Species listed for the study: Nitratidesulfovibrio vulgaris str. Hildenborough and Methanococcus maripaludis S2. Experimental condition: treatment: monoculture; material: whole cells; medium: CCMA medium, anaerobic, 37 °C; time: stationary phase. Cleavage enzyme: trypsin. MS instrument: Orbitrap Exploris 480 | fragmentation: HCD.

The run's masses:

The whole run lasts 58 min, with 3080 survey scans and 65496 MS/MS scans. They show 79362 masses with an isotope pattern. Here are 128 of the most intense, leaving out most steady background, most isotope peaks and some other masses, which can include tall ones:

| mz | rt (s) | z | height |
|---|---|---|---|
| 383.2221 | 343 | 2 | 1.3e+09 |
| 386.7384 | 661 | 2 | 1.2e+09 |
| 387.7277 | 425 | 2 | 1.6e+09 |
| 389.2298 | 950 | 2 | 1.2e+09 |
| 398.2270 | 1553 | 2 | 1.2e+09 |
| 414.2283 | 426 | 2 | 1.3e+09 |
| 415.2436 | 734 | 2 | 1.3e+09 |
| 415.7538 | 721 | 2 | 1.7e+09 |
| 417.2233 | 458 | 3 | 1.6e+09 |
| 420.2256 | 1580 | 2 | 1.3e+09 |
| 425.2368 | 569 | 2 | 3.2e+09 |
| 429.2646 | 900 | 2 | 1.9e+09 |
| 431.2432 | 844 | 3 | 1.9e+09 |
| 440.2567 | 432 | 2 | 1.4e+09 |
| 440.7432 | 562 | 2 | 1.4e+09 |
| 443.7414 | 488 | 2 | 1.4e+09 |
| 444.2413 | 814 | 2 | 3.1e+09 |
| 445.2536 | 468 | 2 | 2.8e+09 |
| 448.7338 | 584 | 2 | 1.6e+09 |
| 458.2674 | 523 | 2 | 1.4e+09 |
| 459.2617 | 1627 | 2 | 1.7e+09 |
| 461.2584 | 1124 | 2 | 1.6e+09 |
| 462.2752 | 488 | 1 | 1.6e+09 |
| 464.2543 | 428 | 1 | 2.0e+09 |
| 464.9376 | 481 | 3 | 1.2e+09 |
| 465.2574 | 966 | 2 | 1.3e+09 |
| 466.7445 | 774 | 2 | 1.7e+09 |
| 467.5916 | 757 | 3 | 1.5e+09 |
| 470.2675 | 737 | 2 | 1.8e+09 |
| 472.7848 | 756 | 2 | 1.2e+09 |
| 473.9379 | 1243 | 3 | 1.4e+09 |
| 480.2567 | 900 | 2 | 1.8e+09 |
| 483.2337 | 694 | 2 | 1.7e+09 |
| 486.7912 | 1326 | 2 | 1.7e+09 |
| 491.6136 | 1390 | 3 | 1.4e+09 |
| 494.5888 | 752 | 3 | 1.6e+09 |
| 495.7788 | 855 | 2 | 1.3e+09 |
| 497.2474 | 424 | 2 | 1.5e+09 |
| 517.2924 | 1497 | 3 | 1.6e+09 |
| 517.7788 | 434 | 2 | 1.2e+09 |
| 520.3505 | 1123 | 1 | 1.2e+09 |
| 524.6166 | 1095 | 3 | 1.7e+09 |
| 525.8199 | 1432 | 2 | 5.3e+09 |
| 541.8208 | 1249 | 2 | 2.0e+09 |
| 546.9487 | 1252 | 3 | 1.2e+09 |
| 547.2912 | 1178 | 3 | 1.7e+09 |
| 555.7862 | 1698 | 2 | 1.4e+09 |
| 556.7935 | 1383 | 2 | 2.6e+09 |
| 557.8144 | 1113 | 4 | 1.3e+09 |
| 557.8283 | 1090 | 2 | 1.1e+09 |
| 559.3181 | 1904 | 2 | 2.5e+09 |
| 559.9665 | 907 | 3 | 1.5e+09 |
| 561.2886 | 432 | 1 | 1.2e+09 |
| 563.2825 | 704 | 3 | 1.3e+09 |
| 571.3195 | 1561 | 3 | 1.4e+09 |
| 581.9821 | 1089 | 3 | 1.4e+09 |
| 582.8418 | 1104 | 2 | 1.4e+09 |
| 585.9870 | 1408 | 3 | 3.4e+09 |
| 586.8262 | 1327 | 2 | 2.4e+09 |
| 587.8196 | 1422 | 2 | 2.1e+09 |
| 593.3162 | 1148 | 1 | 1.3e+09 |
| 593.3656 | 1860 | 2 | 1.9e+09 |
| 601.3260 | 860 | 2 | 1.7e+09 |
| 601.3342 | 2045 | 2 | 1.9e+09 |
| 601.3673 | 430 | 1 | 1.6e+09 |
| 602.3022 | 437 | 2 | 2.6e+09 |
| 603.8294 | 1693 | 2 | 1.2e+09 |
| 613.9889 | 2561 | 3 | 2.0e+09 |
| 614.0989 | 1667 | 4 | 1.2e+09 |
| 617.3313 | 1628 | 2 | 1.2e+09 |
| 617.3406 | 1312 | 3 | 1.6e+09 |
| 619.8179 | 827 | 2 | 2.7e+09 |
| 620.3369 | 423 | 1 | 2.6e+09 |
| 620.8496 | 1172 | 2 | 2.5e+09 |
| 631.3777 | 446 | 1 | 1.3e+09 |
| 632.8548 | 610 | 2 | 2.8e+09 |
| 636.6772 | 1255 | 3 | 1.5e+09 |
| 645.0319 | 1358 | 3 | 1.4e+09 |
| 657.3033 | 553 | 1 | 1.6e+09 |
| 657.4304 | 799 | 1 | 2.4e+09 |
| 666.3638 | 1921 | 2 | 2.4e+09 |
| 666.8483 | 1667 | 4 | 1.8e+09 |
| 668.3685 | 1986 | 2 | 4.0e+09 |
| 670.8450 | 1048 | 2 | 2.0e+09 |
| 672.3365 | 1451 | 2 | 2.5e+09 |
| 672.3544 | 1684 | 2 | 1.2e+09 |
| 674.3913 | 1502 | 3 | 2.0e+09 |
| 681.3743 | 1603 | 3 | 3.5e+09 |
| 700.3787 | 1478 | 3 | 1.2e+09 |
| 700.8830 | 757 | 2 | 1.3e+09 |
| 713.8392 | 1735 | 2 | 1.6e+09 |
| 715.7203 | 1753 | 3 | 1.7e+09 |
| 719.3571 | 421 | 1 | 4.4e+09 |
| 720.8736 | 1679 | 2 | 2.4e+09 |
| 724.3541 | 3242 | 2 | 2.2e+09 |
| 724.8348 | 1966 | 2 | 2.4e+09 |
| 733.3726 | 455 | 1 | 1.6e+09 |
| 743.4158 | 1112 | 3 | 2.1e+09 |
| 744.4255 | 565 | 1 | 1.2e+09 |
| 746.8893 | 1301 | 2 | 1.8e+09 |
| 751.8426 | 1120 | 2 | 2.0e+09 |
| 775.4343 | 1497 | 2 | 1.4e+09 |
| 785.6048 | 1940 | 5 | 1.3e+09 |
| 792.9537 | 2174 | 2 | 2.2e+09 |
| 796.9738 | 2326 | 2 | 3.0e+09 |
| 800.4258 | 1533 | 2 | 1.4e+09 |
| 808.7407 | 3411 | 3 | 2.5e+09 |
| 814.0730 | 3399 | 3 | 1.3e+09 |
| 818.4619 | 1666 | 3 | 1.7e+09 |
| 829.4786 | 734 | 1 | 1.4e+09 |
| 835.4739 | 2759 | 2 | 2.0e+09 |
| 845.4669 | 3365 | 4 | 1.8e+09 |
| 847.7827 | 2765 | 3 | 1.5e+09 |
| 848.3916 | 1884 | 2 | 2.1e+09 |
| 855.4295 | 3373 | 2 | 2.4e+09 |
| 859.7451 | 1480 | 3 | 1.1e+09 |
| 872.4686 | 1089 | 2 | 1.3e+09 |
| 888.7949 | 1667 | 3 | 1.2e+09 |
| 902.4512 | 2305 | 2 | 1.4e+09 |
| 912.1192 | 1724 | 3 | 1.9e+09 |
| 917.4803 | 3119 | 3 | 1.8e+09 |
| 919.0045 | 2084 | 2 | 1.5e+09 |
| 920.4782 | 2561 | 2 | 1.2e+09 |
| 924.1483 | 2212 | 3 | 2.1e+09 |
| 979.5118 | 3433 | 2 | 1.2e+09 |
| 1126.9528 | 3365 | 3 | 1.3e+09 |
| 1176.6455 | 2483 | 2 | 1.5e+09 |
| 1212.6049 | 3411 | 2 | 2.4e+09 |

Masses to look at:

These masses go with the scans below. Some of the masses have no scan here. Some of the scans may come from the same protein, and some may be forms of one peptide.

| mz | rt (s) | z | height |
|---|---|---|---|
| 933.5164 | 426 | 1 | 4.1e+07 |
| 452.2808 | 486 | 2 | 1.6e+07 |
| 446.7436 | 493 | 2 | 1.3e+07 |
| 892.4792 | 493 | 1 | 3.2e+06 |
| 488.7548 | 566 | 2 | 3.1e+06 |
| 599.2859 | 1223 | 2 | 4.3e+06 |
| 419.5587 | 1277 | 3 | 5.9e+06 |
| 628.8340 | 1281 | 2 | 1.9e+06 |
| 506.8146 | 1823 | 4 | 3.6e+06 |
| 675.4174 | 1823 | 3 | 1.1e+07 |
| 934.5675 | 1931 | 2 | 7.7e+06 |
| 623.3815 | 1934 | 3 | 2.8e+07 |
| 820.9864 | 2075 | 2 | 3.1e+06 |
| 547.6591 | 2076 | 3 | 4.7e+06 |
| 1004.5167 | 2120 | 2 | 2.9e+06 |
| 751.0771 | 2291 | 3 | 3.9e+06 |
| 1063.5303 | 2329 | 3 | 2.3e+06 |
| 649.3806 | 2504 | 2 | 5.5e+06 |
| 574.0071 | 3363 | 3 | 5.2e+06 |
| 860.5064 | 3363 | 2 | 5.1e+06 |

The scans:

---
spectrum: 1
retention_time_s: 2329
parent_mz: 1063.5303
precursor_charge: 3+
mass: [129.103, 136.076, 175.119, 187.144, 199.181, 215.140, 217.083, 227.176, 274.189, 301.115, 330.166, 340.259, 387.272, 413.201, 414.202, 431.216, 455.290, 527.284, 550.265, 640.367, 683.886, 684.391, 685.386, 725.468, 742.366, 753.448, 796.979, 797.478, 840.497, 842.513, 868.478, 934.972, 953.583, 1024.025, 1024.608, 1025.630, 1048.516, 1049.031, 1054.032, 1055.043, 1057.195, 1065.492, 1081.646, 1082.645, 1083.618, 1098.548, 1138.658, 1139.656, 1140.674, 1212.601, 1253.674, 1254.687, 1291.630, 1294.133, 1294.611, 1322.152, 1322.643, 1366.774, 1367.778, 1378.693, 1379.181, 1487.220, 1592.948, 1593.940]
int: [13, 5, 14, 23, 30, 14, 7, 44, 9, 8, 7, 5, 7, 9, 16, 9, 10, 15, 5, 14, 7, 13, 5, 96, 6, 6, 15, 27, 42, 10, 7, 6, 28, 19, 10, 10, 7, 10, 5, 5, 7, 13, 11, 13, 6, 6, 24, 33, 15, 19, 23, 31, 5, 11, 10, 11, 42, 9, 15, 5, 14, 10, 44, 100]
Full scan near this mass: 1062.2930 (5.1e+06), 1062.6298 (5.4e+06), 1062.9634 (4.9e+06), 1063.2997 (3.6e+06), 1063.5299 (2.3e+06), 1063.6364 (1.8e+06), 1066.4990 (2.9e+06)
Best hit: TLSELGYNNVEVVLGDGTKGYLEN[+0.9840]APYDR selected as M+1
Probability correct: 0.60
Other possibilities: TLSELGYN[+0.9840]NVEVVLGDGTKGYLENAPYDR selected as M+1, 0.15; TLSELGYNN[+0.9840]VEVVLGDGTKGYLENAPYDR selected as M+1, 0.10
Marked peaks, taking the likeliest candidate: 136.08: imm. Y; 175.12: y1; 187.14: a2; 215.14: b2; 330.17: internal LSE; 413.20: b4-H2O; 431.22: b4; 550.27: y4; 934.97: y17++; 1024.03: b20++; 1049.03: y19++; 1057.20: precursor-H2O+++; 1098.55: y20++; 1212.60: y22++; 1294.13: y23++; 1322.64: y24++; 1379.18: y25++; 1487.22: y27++

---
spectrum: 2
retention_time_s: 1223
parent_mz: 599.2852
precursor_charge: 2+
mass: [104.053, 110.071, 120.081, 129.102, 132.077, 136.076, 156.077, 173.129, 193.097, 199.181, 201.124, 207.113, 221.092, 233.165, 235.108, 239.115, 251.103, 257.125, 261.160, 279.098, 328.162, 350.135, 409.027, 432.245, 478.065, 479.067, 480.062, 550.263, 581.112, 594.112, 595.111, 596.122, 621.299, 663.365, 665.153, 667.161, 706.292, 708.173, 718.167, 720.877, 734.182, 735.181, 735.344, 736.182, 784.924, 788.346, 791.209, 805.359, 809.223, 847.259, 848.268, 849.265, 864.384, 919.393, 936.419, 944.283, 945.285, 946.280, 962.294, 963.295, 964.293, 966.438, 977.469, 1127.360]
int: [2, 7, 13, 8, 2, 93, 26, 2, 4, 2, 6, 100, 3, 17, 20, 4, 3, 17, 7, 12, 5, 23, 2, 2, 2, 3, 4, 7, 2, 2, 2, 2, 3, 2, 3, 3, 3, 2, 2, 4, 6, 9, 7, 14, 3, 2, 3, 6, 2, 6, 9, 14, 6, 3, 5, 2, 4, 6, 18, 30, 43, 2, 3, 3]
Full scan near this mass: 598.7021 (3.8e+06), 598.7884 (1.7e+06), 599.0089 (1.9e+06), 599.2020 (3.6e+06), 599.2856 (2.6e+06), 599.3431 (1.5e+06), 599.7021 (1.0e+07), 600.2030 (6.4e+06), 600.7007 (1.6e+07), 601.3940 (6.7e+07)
Best hit: GYLENAPYDR
Probability correct: 0.98
Marked peaks: 136.08: imm. Y; 193.10: a2; 221.09: b2; 550.26: y4; 621.30: y5; 735.34: y6; 864.38: y7; 977.47: y8

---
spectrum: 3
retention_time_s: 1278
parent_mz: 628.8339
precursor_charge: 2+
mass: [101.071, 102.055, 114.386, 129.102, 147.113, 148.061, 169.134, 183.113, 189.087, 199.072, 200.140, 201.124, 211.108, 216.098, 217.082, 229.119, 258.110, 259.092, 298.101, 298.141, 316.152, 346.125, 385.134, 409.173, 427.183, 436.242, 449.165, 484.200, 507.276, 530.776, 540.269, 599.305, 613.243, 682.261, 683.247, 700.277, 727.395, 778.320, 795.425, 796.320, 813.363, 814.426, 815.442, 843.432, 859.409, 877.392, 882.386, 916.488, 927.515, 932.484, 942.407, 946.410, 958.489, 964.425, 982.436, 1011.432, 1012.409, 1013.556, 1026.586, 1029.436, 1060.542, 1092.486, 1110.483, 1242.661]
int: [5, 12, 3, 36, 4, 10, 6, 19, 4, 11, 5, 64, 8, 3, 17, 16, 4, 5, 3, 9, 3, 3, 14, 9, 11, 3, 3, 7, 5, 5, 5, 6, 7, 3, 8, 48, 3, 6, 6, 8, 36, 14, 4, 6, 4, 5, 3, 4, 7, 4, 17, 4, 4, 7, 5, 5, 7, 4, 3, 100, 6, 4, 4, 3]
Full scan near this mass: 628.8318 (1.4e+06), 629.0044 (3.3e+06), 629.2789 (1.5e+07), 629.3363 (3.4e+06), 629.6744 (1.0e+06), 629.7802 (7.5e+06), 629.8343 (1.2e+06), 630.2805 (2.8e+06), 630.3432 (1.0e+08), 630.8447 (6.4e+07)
Best hit: no confident match

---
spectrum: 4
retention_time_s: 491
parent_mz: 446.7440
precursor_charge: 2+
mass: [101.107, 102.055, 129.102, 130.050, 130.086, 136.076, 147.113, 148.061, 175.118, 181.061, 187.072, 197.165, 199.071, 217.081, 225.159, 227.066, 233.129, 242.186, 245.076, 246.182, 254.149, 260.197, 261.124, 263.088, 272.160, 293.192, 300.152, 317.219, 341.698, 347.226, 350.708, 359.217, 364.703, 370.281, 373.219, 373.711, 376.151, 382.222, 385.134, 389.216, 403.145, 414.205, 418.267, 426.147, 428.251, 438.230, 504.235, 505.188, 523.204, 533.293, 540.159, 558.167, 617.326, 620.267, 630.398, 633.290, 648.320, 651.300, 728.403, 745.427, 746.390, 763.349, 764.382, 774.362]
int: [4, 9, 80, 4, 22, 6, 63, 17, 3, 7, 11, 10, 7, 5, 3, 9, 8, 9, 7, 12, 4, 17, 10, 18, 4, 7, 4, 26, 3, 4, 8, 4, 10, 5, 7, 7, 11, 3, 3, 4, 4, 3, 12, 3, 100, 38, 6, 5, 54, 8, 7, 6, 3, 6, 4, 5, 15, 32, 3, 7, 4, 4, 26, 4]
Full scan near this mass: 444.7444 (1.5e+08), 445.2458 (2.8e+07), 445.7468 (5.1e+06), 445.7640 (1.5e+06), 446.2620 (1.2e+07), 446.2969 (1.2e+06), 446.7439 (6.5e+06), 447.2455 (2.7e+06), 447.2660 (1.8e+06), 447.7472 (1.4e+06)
Best hit: KIKPYDE
Probability correct: 0.99
Marked peaks: 101.11: a1; 102.06: imm. E; 130.05: y1-H2O; 136.08: imm. Y; 148.06: y1; 225.16: b2-NH3; 242.19: b2; 245.08: y2-H2O; 263.09: y2; 364.70: b6-NH3++; 370.28: b3; 373.22: b6++; 376.15: internal PYD; 389.22: internal KPY; 426.15: y3; 438.23: precursor-NH3++; 505.19: y4-H2O; 523.20: y4; 630.40: b5; 633.29: y5-H2O; 651.30: y5; 728.40: b6-NH3; 745.43: b6; 764.38: y6

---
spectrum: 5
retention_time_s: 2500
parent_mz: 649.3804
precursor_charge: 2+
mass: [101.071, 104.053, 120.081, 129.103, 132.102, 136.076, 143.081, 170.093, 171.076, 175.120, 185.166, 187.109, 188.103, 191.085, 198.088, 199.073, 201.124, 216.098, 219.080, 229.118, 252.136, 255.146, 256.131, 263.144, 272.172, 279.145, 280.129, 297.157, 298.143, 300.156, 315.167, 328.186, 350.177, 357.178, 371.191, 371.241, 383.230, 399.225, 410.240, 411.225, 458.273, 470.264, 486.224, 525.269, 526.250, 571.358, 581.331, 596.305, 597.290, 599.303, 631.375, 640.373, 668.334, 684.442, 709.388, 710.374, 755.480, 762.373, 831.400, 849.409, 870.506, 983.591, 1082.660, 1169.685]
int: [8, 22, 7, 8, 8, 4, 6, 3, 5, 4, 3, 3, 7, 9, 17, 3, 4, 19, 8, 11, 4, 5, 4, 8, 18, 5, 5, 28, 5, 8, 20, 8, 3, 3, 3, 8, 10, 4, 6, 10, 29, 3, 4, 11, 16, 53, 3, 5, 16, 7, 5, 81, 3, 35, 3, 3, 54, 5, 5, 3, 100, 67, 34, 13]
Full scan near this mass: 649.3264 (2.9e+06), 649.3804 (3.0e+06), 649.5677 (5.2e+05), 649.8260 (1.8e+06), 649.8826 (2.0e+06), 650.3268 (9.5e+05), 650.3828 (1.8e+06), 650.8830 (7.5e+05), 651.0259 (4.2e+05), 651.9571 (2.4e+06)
Best hit: QSVIDAILSVPR
Probability correct: 0.50
Other possibilities: QSVIDALLSVPR, 0.50
Marked peaks, taking the likeliest candidate: 101.07: a1; 175.12: y1; 187.11: internal SV; 188.10: a2; 198.09: b2-H2O; 199.07: b2-NH3; 201.12: internal LS; 216.10: b2; 229.12: internal ID; 255.15: y2-NH3; 272.17: y2; 297.16: b3-H2O; 298.14: b3-NH3; 300.16: internal IDA; 315.17: b3; 328.19: internal VID; 371.24: y3; 399.23: internal VIDA; 410.24: b4-H2O; 411.23: b4-NH3; 458.27: y4; 525.27: b5-H2O; 526.25: b5-NH3; 571.36: y5; 596.31: b6-H2O; 597.29: b6-NH3; 640.37: precursor-H2O++; 684.44: y6; 709.39: b7-H2O; 710.37: b7-NH3; 755.48: y7; 870.51: y8; 983.59: y9; 1082.66: y10; 1169.69: y11

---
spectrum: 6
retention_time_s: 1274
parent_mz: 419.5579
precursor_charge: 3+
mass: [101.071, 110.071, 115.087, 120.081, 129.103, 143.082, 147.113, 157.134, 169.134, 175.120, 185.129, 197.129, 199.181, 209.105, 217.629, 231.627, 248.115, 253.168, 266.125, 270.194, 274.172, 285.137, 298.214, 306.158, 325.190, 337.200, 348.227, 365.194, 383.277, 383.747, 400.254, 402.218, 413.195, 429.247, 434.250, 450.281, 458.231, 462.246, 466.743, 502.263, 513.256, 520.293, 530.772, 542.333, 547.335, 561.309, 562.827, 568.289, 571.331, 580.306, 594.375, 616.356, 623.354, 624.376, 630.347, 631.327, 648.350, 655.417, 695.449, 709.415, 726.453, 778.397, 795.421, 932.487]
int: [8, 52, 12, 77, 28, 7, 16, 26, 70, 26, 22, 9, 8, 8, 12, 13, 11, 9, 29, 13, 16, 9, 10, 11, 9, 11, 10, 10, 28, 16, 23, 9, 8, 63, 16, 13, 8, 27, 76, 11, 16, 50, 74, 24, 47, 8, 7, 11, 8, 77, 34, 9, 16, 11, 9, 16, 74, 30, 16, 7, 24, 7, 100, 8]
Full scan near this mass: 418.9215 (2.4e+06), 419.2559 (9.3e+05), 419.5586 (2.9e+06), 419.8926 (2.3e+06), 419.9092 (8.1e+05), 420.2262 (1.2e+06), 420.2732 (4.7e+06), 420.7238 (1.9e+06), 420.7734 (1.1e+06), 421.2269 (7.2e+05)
Best hit: PVGAHFQTLMR
Probability correct: 0.99
Marked peaks: 101.07: imm. Q; 110.07: imm. H; 120.08: imm. F; 169.13: a2; 175.12: y1; 197.13: b2; 209.11: internal AH; 231.63: b5++; 266.13: internal GAH; 285.14: internal HF; 306.16: y2; 325.19: b4; 365.19: internal VGAH; 402.22: y3-NH3; 413.20: internal HFQ; 434.25: a5; 458.23: y7-NH3++; 462.25: b5; 466.74: y7++; 502.26: y8++; 520.29: y4; 530.77: y9++; 580.31: y10++; 630.35: y5-H2O; 631.33: y5-NH3; 648.35: y5; 778.40: y6-NH3; 795.42: y6; 932.49: y7

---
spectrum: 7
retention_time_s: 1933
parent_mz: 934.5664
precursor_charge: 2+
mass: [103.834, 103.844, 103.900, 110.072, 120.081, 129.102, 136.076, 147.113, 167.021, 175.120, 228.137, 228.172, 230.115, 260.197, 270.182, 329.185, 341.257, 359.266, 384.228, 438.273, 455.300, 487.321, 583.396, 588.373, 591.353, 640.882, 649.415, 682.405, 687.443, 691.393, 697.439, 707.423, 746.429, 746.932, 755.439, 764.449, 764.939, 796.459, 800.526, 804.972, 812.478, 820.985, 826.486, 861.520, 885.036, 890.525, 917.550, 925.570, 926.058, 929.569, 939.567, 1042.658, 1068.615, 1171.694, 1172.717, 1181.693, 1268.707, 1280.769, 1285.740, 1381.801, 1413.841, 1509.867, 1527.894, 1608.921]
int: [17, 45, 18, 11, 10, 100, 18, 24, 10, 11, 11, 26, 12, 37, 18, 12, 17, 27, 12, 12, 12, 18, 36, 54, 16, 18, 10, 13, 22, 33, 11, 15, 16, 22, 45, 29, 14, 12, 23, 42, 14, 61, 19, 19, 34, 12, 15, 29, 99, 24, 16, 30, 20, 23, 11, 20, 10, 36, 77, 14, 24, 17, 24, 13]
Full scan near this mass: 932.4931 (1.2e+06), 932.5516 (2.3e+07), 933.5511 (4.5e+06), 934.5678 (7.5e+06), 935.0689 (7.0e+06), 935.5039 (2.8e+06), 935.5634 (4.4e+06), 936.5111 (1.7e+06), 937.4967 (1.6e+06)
Best hit: VKLNKNELELVTQVLK
Probability correct: 0.99
Marked peaks: 129.10: y1-H2O; 147.11: y1; 228.14: internal LN; 228.17: b2; 230.12: internal TQ; 260.20: y2; 329.19: internal VTQ; 341.26: b3; 359.27: y3; 438.27: b4-NH3; 455.30: b4; 487.32: y4; 583.40: b5; 588.37: y5; 591.35: b10++; 640.88: b11++; 682.41: b12-H2O++; 687.44: y6; 697.44: b6; 707.42: y12++; 746.43: b13-H2O++; 746.93: b13-NH3++; 755.44: b13++; 764.45: y13++; 796.46: b14-NH3++; 800.53: y7; 804.97: b14++; 812.48: y14-NH3++; 820.99: y14++; 826.49: b7; 861.52: b15++; 885.04: y15++; 925.57: precursor-H2O++; 926.06: precursor-NH3++; 929.57: y8; 939.57: b8; 1042.66: y9; 1068.62: b9; 1171.69: y10; 1181.69: b10; 1268.71: y11-NH3; 1280.77: b11; 1285.74: y11; 1381.80: b12; 1413.84: y12; 1509.87: b13; 1527.89: y13; 1608.92: b14

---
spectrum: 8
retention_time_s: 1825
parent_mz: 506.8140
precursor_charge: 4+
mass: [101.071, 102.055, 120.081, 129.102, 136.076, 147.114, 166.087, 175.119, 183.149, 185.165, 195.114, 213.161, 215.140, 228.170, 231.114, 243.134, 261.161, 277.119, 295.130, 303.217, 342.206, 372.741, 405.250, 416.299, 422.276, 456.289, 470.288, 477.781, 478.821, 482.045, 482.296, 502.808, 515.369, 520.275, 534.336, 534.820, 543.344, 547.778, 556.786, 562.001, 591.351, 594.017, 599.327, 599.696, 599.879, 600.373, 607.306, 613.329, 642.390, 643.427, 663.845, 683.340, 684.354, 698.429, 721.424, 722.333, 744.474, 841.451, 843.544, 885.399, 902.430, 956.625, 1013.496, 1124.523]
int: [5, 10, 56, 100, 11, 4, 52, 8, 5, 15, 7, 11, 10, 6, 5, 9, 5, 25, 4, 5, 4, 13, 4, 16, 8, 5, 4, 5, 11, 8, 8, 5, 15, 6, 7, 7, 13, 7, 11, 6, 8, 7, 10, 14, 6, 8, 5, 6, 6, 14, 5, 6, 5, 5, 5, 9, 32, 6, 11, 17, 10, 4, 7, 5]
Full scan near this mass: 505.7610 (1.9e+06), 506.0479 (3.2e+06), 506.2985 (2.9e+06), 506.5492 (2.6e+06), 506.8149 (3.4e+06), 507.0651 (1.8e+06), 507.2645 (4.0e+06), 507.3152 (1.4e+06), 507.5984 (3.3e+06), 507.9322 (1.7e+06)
Relative to scan 7, the neutral mass is about 156.11 Da heavier. Shared peaks include scan 7's b2 and b10++. Shifted by that mass: scan 7's y1 to 303.22 (y2 here), y2 to 416.30 (y3 here), y3 to 515.37 (y4 here), y4 to 643.43 (y5 here), y5 to 744.47 (y6 here).
Best hit: VKLNKNELELVTQVLKR
Probability correct: 0.99
Marked peaks: 101.07: imm. Q; 102.06: imm. E; 175.12: y1; 228.17: b2; 303.22: y2; 342.21: internal ELV; 372.74: y6++; 416.30: y3; 422.28: y7++; 470.29: b8++; 478.82: y8++; 482.05: y16++++; 482.30: y16++++ isotope; 515.37: y4; 534.34: y9-H2O++; 534.82: y9-NH3++; 543.34: y9++; 562.00: y14+++; 591.35: b10++; 599.70: y15+++; 599.88: y10++; 642.39: y16+++; 643.43: y5; 721.42: y12++; 744.47: y6; 843.54: y7; 956.63: y8
Likely interfering peptide: KYLDSDYKVIEF, charge 3, m/z 507.26; its peaks: 166.09: y1; 295.13: y2; 405.25: b3; 520.28: b4; 722.33: b6; 885.40: b7; 1013.50: b8

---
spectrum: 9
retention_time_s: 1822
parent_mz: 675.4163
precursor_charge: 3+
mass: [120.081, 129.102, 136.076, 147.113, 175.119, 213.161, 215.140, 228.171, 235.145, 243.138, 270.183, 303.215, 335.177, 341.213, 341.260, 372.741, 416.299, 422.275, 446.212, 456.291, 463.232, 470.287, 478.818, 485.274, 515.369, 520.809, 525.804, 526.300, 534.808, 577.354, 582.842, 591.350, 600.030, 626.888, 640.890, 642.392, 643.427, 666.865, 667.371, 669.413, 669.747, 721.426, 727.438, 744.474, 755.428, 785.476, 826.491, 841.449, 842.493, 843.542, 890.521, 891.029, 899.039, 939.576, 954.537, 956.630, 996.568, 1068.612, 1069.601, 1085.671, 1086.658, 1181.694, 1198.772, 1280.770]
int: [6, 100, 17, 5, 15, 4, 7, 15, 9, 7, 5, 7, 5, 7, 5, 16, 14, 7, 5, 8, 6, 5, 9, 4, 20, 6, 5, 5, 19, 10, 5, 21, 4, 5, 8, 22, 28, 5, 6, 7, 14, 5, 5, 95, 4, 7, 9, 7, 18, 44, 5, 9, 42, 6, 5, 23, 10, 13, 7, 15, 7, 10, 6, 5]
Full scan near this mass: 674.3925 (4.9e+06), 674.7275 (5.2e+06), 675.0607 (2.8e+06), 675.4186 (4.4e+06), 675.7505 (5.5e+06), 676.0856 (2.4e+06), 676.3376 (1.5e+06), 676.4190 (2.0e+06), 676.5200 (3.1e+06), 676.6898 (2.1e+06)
The same neutral mass as scan 8, in a different charge state and at about the same time. The peaks in common include scan 8's y6, y6++, y7, y7++, y8, y8++, y12++ and y16+++.
Best hit: VKLNKNELELVTQVLKR
Probability correct: 0.99
Marked peaks: 175.12: y1; 213.16: internal LV; 228.17: b2; 303.22: y2; 341.26: b3; 372.74: y6++; 416.30: y3; 422.28: y7++; 470.29: b8++; 478.82: y8++; 485.27: internal KNEL; 515.37: y4; 525.80: b9-H2O++; 526.30: b9-NH3++; 534.81: b9++; 582.84: b10-NH3++; 591.35: b10++; 640.89: b11++; 642.39: y16+++; 643.43: y5; 669.41: precursor-H2O+++; 669.75: precursor-NH3+++; 721.43: y12++; 744.47: y6; 785.48: y13++; 826.49: b7; 842.49: y14++; 843.54: y7; 890.52: y15-NH3++; 891.03: y15-NH3++ isotope; 899.04: y15++; 939.58: b8; 956.63: y8; 1068.61: b9; 1085.67: y9; 1181.69: b10; 1280.77: b11

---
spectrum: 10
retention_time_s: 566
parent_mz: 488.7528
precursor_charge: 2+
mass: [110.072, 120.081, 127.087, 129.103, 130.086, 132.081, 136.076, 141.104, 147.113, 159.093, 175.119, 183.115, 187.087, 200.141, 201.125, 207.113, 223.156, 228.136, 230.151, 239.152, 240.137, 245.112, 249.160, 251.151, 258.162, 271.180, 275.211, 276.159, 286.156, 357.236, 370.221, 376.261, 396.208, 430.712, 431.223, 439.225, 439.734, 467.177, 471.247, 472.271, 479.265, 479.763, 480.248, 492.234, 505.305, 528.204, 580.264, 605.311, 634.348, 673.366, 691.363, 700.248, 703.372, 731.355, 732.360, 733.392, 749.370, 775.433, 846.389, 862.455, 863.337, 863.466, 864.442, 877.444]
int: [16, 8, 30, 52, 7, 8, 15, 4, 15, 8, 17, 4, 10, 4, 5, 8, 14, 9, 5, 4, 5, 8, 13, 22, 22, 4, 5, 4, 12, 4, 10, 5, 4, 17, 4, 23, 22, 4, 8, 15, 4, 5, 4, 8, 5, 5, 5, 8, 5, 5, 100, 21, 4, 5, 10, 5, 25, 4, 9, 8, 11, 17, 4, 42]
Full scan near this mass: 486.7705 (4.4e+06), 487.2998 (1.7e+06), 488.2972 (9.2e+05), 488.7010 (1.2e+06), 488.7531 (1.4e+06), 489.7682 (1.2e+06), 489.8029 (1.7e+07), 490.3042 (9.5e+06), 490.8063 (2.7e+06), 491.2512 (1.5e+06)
Best hit: INGSISEEK
Probability correct: 0.90
Marked peaks: 129.10: y1-H2O; 130.09: y1-NH3; 147.11: y1; 200.14: a2; 228.14: b2; 276.16: y2; 492.23: y4; 605.31: y5; 731.36: y7-H2O; 749.37: y7; 846.39: y8-NH3

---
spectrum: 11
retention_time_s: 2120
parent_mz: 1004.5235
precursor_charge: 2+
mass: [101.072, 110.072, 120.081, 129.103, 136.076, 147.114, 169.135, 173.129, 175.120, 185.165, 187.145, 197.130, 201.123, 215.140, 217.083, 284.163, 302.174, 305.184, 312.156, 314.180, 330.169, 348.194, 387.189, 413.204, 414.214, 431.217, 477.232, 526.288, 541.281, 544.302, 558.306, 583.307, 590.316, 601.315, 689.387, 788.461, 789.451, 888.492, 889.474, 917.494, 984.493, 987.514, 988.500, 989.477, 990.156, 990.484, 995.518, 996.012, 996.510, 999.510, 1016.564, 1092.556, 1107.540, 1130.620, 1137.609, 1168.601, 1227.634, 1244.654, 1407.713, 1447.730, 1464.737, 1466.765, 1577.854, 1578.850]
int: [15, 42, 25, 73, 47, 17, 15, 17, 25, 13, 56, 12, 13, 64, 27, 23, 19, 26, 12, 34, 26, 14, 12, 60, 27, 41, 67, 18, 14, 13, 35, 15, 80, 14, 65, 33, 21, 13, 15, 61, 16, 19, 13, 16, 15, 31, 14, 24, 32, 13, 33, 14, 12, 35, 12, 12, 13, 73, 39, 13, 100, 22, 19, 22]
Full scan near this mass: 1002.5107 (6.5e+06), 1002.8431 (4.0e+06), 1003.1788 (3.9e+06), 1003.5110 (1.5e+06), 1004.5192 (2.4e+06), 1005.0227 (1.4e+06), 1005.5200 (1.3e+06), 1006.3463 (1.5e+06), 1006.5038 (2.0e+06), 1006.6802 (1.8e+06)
Best hit: TLSELGYNNVEVVLGDGTK
Probability correct: 0.99
Marked peaks: 129.10: y1-H2O; 136.08: imm. Y; 147.11: y1; 173.13: internal LS-CO; 187.15: a2; 197.13: b2-H2O; 201.12: internal LS; 215.14: b2; 217.08: internal SE; 284.16: b3-H2O; 302.17: b3; 305.18: y3; 312.16: internal LSE-H2O; 330.17: internal LSE; 387.19: internal SELG; 413.20: b4-H2O; 431.22: b4; 477.23: y5; 526.29: b5-H2O; 544.30: b5; 583.31: b6-H2O; 590.32: y6; 601.32: b6; 689.39: y7; 788.46: y8; 917.49: y9; 995.52: precursor-H2O++; 996.01: precursor-NH3++; 996.51: precursor-NH3++ isotope; 1016.56: y10; 1130.62: y11; 1227.63: y12-NH3; 1244.65: y12; 1407.71: y13; 1447.73: y14-NH3; 1464.74: y14

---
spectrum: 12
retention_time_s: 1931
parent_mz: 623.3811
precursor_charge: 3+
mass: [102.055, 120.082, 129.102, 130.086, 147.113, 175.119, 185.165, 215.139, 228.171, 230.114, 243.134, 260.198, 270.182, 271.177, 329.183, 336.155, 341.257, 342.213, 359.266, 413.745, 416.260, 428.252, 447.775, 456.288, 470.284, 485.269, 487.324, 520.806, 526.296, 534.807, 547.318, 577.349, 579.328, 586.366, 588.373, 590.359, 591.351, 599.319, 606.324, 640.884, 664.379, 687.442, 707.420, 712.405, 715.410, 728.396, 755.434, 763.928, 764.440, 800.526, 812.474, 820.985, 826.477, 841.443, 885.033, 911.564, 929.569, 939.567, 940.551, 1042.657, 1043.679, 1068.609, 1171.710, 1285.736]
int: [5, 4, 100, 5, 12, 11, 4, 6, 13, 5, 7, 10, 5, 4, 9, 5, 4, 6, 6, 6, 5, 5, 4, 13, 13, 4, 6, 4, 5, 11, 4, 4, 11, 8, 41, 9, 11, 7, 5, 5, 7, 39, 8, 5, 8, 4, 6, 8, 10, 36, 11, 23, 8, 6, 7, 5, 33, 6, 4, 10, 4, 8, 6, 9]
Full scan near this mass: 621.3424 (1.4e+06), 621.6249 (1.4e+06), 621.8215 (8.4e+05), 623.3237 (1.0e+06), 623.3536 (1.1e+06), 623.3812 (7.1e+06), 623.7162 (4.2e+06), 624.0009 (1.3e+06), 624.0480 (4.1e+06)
The same neutral mass as scan 7, in a different charge state and at about the same time. Shared peaks include scan 7's y7, y8, y9, y11, y12++, y13++, y14++ and y15++.
Best hit: VKLNKNELELVTQVLK
Probability correct: 0.99
Marked peaks: 102.06: imm. E; 129.10: y1-H2O; 130.09: y1-NH3; 147.11: y1; 215.14: internal EL-CO; 228.17: b2; 230.11: internal TQ; 243.13: internal EL; 260.20: y2; 329.18: internal VTQ; 341.26: b3; 359.27: y3; 413.75: b7++; 428.25: internal VTQV; 456.29: y8-H2O++; 470.28: b8++; 485.27: internal KNEL; 487.32: y4; 526.30: b9-NH3++; 534.81: b9++; 577.35: y10-H2O++; 588.37: y5; 590.36: y15+++; 591.35: b10++; 640.88: b11++; 687.44: y6; 707.42: y12++; 755.43: b13++; 764.44: y13++; 800.53: y7; 812.47: y14-NH3++; 820.99: y14++; 826.48: b7; 885.03: y15++; 911.56: y8-H2O; 929.57: y8; 939.57: b8; 1042.66: y9; 1068.61: b9; 1285.74: y11

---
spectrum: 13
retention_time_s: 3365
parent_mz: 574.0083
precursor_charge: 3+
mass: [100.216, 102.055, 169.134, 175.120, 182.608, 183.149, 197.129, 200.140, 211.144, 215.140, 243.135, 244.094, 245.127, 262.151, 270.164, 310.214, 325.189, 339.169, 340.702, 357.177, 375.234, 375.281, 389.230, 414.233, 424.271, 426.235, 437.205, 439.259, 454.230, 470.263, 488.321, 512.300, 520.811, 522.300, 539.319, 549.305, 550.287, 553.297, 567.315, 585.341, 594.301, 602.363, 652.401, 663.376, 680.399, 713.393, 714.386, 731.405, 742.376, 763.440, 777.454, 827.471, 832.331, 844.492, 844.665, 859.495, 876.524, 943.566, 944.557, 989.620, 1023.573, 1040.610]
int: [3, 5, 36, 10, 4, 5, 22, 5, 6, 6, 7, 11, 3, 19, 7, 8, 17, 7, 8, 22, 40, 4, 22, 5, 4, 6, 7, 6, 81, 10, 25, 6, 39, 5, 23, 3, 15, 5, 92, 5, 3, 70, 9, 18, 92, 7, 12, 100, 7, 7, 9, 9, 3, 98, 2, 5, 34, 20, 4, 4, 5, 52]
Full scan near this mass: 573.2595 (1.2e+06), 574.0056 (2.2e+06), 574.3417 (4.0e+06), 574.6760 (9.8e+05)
Best hit: PLNEIIPVIENLISR
Probability correct: 0.99
Marked peaks: 102.06: imm. E; 169.13: internal PV-CO; 175.12: y1; 183.15: a2; 197.13: internal PV; 211.14: b2; 215.14: internal EI-CO; 243.14: internal EI; 244.09: internal NE; 245.13: y2-NH3; 262.15: y2; 310.21: internal IPV; 325.19: b3; 339.17: internal LNE-H2O; 357.18: internal LNE; 375.23: y3; 414.23: y7-NH3++; 426.24: a4; 437.21: b4-NH3; 439.26: internal PVIE; 454.23: b4; 470.26: internal LNEI; 488.32: y4; 512.30: y9-NH3++; 520.81: y9++; 539.32: a5; 549.31: b5-H2O; 550.29: b5-NH3; 553.30: internal PVIEN; 567.32: b5; 585.34: y5-NH3; 602.36: y5; 652.40: a6; 663.38: b6-NH3; 680.40: b6; 713.39: y6-H2O; 714.39: y6-NH3; 731.41: y6; 777.45: b7; 827.47: y7-NH3; 844.49: y7; 859.50: b8-NH3; 876.52: b8; 943.57: y8; 1023.57: y9-NH3; 1040.61: y9

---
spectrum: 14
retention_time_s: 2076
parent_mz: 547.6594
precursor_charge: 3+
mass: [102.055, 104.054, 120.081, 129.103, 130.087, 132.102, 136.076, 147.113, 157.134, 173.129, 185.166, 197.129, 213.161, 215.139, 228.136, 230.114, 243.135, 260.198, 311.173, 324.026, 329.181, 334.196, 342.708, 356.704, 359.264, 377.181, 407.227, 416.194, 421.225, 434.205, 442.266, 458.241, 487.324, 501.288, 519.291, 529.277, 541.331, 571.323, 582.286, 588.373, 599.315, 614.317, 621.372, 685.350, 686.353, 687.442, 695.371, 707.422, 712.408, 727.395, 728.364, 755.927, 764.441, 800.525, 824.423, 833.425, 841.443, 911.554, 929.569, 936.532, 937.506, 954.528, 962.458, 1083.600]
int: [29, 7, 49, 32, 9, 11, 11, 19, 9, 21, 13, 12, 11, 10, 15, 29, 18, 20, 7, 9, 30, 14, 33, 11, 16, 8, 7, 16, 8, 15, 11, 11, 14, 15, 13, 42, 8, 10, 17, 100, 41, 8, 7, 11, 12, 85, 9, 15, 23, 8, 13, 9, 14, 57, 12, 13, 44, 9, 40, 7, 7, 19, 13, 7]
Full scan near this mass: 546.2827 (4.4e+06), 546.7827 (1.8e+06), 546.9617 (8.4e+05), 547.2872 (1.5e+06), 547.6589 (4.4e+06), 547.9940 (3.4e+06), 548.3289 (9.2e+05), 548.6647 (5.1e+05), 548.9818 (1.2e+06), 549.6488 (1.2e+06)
Relative to scan 7, the neutral mass is about 227.16 Da lighter. The peaks in common include that scan's y3, y4, y5, y6, y7, y8, y12++ and y13++. Shifted by that mass: that scan's b4 to 228.14 (b2 here), b7 to 599.32 (b5 here), b9 to 841.44 (b7 here), b10 to 954.53 (b8 here).
Best hit: LNKNELELVTQVLK
Probability correct: 0.99
Marked peaks: 102.06: imm. E; 129.10: y1-H2O; 130.09: y1-NH3; 147.11: y1; 185.17: internal LV-CO; 213.16: internal LV; 215.14: internal EL-CO; 228.14: b2; 230.11: internal TQ; 243.14: internal EL; 260.20: y2; 311.17: internal VTQ-H2O; 329.18: internal VTQ; 356.70: b6++; 359.26: y3; 421.23: b7++; 442.27: internal LVTQ; 487.32: y4; 571.32: a5; 582.29: b5-NH3; 588.37: y5; 599.32: b5; 687.44: y6; 695.37: b6-NH3; 707.42: y12++; 755.93: y13-NH3++; 764.44: y13++; 800.53: y7; 824.42: b7-NH3; 841.44: b7; 911.55: y8-H2O; 929.57: y8; 937.51: b8-NH3; 954.53: b8

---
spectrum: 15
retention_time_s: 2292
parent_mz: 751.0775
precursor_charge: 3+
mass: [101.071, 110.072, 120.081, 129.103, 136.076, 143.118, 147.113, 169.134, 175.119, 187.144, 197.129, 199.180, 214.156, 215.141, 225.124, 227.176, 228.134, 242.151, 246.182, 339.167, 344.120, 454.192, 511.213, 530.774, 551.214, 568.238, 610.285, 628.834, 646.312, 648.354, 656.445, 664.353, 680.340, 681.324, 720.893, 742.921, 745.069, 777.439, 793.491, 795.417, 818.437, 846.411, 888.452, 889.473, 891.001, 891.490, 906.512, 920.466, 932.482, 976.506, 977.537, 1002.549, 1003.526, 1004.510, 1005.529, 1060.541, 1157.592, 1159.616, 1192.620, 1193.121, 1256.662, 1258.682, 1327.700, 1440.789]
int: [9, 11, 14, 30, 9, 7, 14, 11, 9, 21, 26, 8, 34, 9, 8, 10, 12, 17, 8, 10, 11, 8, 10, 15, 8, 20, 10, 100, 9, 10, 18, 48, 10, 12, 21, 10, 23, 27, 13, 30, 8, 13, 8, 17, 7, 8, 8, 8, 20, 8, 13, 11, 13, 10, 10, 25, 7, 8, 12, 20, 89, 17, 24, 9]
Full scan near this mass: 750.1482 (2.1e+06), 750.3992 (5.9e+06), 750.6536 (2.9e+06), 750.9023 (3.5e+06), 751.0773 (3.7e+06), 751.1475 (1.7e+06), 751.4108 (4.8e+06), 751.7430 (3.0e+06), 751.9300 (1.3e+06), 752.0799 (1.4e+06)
Against scan 6, the neutral mass is about 994.56 Da heavier. The peaks in common include scan 6's y1, y5, y6, y7 and y9++.
Best hit: QLNDGGILLAPVGAHFQTLMR
Probability correct: 0.65
Other possibilities: QLNDGGILIAPVGAHFQTLMR, 0.30
Marked peaks, taking the likeliest candidate: 101.07: a1; 110.07: imm. H; 120.08: imm. F; 169.13: internal PV-CO; 175.12: y1; 187.14: internal TL-CO; 197.13: internal PV; 199.18: internal IL-CO; 214.16: a2; 215.14: internal TL; 225.12: b2-NH3; 227.18: internal IL; 228.13: internal LN; 242.15: b2; 339.17: b3-NH3; 344.12: internal NDGG; 454.19: b4-NH3; 511.21: b5-NH3; 530.77: y9++; 568.24: b6-NH3; 628.83: y11++; 648.35: y5; 664.35: y12++; 680.34: b7-H2O; 681.32: b7-NH3; 720.89: y13++; 745.07: precursor-H2O+++; 777.44: y14++; 795.42: y6; 891.00: y17++; 906.51: b9-H2O; 932.48: y7; 977.54: b10-H2O; 1003.53: y8; 1005.53: y19++; 1060.54: y9; 1159.62: y10; 1256.66: y11; 1327.70: y12; 1440.79: y13

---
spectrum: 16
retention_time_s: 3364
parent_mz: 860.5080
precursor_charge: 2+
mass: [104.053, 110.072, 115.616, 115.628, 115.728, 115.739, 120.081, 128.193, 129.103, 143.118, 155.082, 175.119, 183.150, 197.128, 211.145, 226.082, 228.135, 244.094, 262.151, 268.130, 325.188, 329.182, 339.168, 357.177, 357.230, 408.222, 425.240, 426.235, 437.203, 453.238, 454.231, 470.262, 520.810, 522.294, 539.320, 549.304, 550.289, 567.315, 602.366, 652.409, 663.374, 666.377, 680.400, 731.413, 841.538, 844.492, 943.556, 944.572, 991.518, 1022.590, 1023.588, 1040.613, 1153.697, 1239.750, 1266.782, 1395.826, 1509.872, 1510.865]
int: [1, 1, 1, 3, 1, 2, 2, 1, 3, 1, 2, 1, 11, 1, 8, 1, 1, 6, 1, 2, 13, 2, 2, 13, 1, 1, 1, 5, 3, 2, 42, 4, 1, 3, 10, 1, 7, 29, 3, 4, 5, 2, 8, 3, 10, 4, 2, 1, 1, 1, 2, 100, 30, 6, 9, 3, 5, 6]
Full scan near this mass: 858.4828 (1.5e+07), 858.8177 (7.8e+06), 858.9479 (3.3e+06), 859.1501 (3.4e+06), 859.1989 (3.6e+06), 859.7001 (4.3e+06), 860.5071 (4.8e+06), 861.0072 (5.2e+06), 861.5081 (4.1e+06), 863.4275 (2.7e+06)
Same neutral mass as scan 13, in a different charge state and at about the same time. Recurring here: that scan's y1, y2, y5, y6, y7, y8, y9 and y9++.
Best hit: PLNEIIPVIENLISR
Probability correct: 0.99
Marked peaks: 175.12: y1; 183.15: a2; 197.13: internal PV; 211.15: b2; 226.08: internal NE-H2O; 228.14: internal LN; 244.09: internal NE; 262.15: y2; 325.19: b3; 339.17: internal LNE-H2O; 357.18: internal LNE; 426.24: a4; 437.20: b4-NH3; 454.23: b4; 470.26: internal LNEI; 520.81: y9++; 539.32: a5; 549.30: b5-H2O; 550.29: b5-NH3; 567.32: b5; 602.37: y5; 652.41: a6; 663.37: b6-NH3; 680.40: b6; 731.41: y6; 844.49: y7; 943.56: y8; 1023.59: y9-NH3; 1040.61: y9; 1153.70: y10; 1266.78: y11; 1395.83: y12; 1509.87: y13; 1510.87: y13 isotope

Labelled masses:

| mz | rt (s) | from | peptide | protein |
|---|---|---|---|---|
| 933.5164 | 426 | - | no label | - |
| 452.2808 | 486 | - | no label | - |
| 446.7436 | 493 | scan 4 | KIKPYDE | Uncharacterized protein (Q6LYV6) |
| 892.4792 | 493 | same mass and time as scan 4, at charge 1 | KIKPYDE | Uncharacterized protein (Q6LYV6) |
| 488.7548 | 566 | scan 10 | INGSISEEK | pcm |
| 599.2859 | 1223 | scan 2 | GYLENAPYDR | pcm |
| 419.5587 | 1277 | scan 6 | PVGAHFQTLMR | pcm |
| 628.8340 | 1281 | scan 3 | no label | - |
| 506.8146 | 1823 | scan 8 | VKLNKNELELVTQVLKR | Uncharacterized protein (Q6LYV6) |
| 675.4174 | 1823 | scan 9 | VKLNKNELELVTQVLKR | Uncharacterized protein (Q6LYV6) |
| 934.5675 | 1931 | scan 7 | VKLNKNELELVTQVLK | Uncharacterized protein (Q6LYV6) |
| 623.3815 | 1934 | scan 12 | VKLNKNELELVTQVLK | Uncharacterized protein (Q6LYV6) |
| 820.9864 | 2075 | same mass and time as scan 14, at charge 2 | LNKNELELVTQVLK | Uncharacterized protein (Q6LYV6) |
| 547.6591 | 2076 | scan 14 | LNKNELELVTQVLK | Uncharacterized protein (Q6LYV6) |
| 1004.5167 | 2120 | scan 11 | TLSELGYNNVEVVLGDGTK | pcm |
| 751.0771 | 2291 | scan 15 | QLNDGGILLAPVGAHFQTLMR (I or L uncertain) | pcm |
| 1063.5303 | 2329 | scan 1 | TLSELGYNNVEVVLGDGTKGYLEN[+0.9840]APYDR selected as M+1 (uncertain) | pcm |
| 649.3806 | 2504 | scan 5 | QSVIDAILSVPR (I or L uncertain) | pcm |
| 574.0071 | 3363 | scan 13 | PLNEIIPVIENLISR | pcm |
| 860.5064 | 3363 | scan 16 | PLNEIIPVIENLISR | pcm |

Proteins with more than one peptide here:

- Scans 1, 2, 5, 6, 10, 11, 13, 15 and 16: 8 peptides of Protein-L-isoaspartate O-methyltransferase (pcm, Q6M116). These scans cover residues 2-16, 22-33, 120-148, 165-185 and 189-197 of its 212 residues.
- Scans 4, 7, 8, 9, 12 and 14: 4 peptides of Uncharacterized protein (MMP0881, Q6LYV6). These scans cover residues 2-18 and 107-113 of its 113 residues.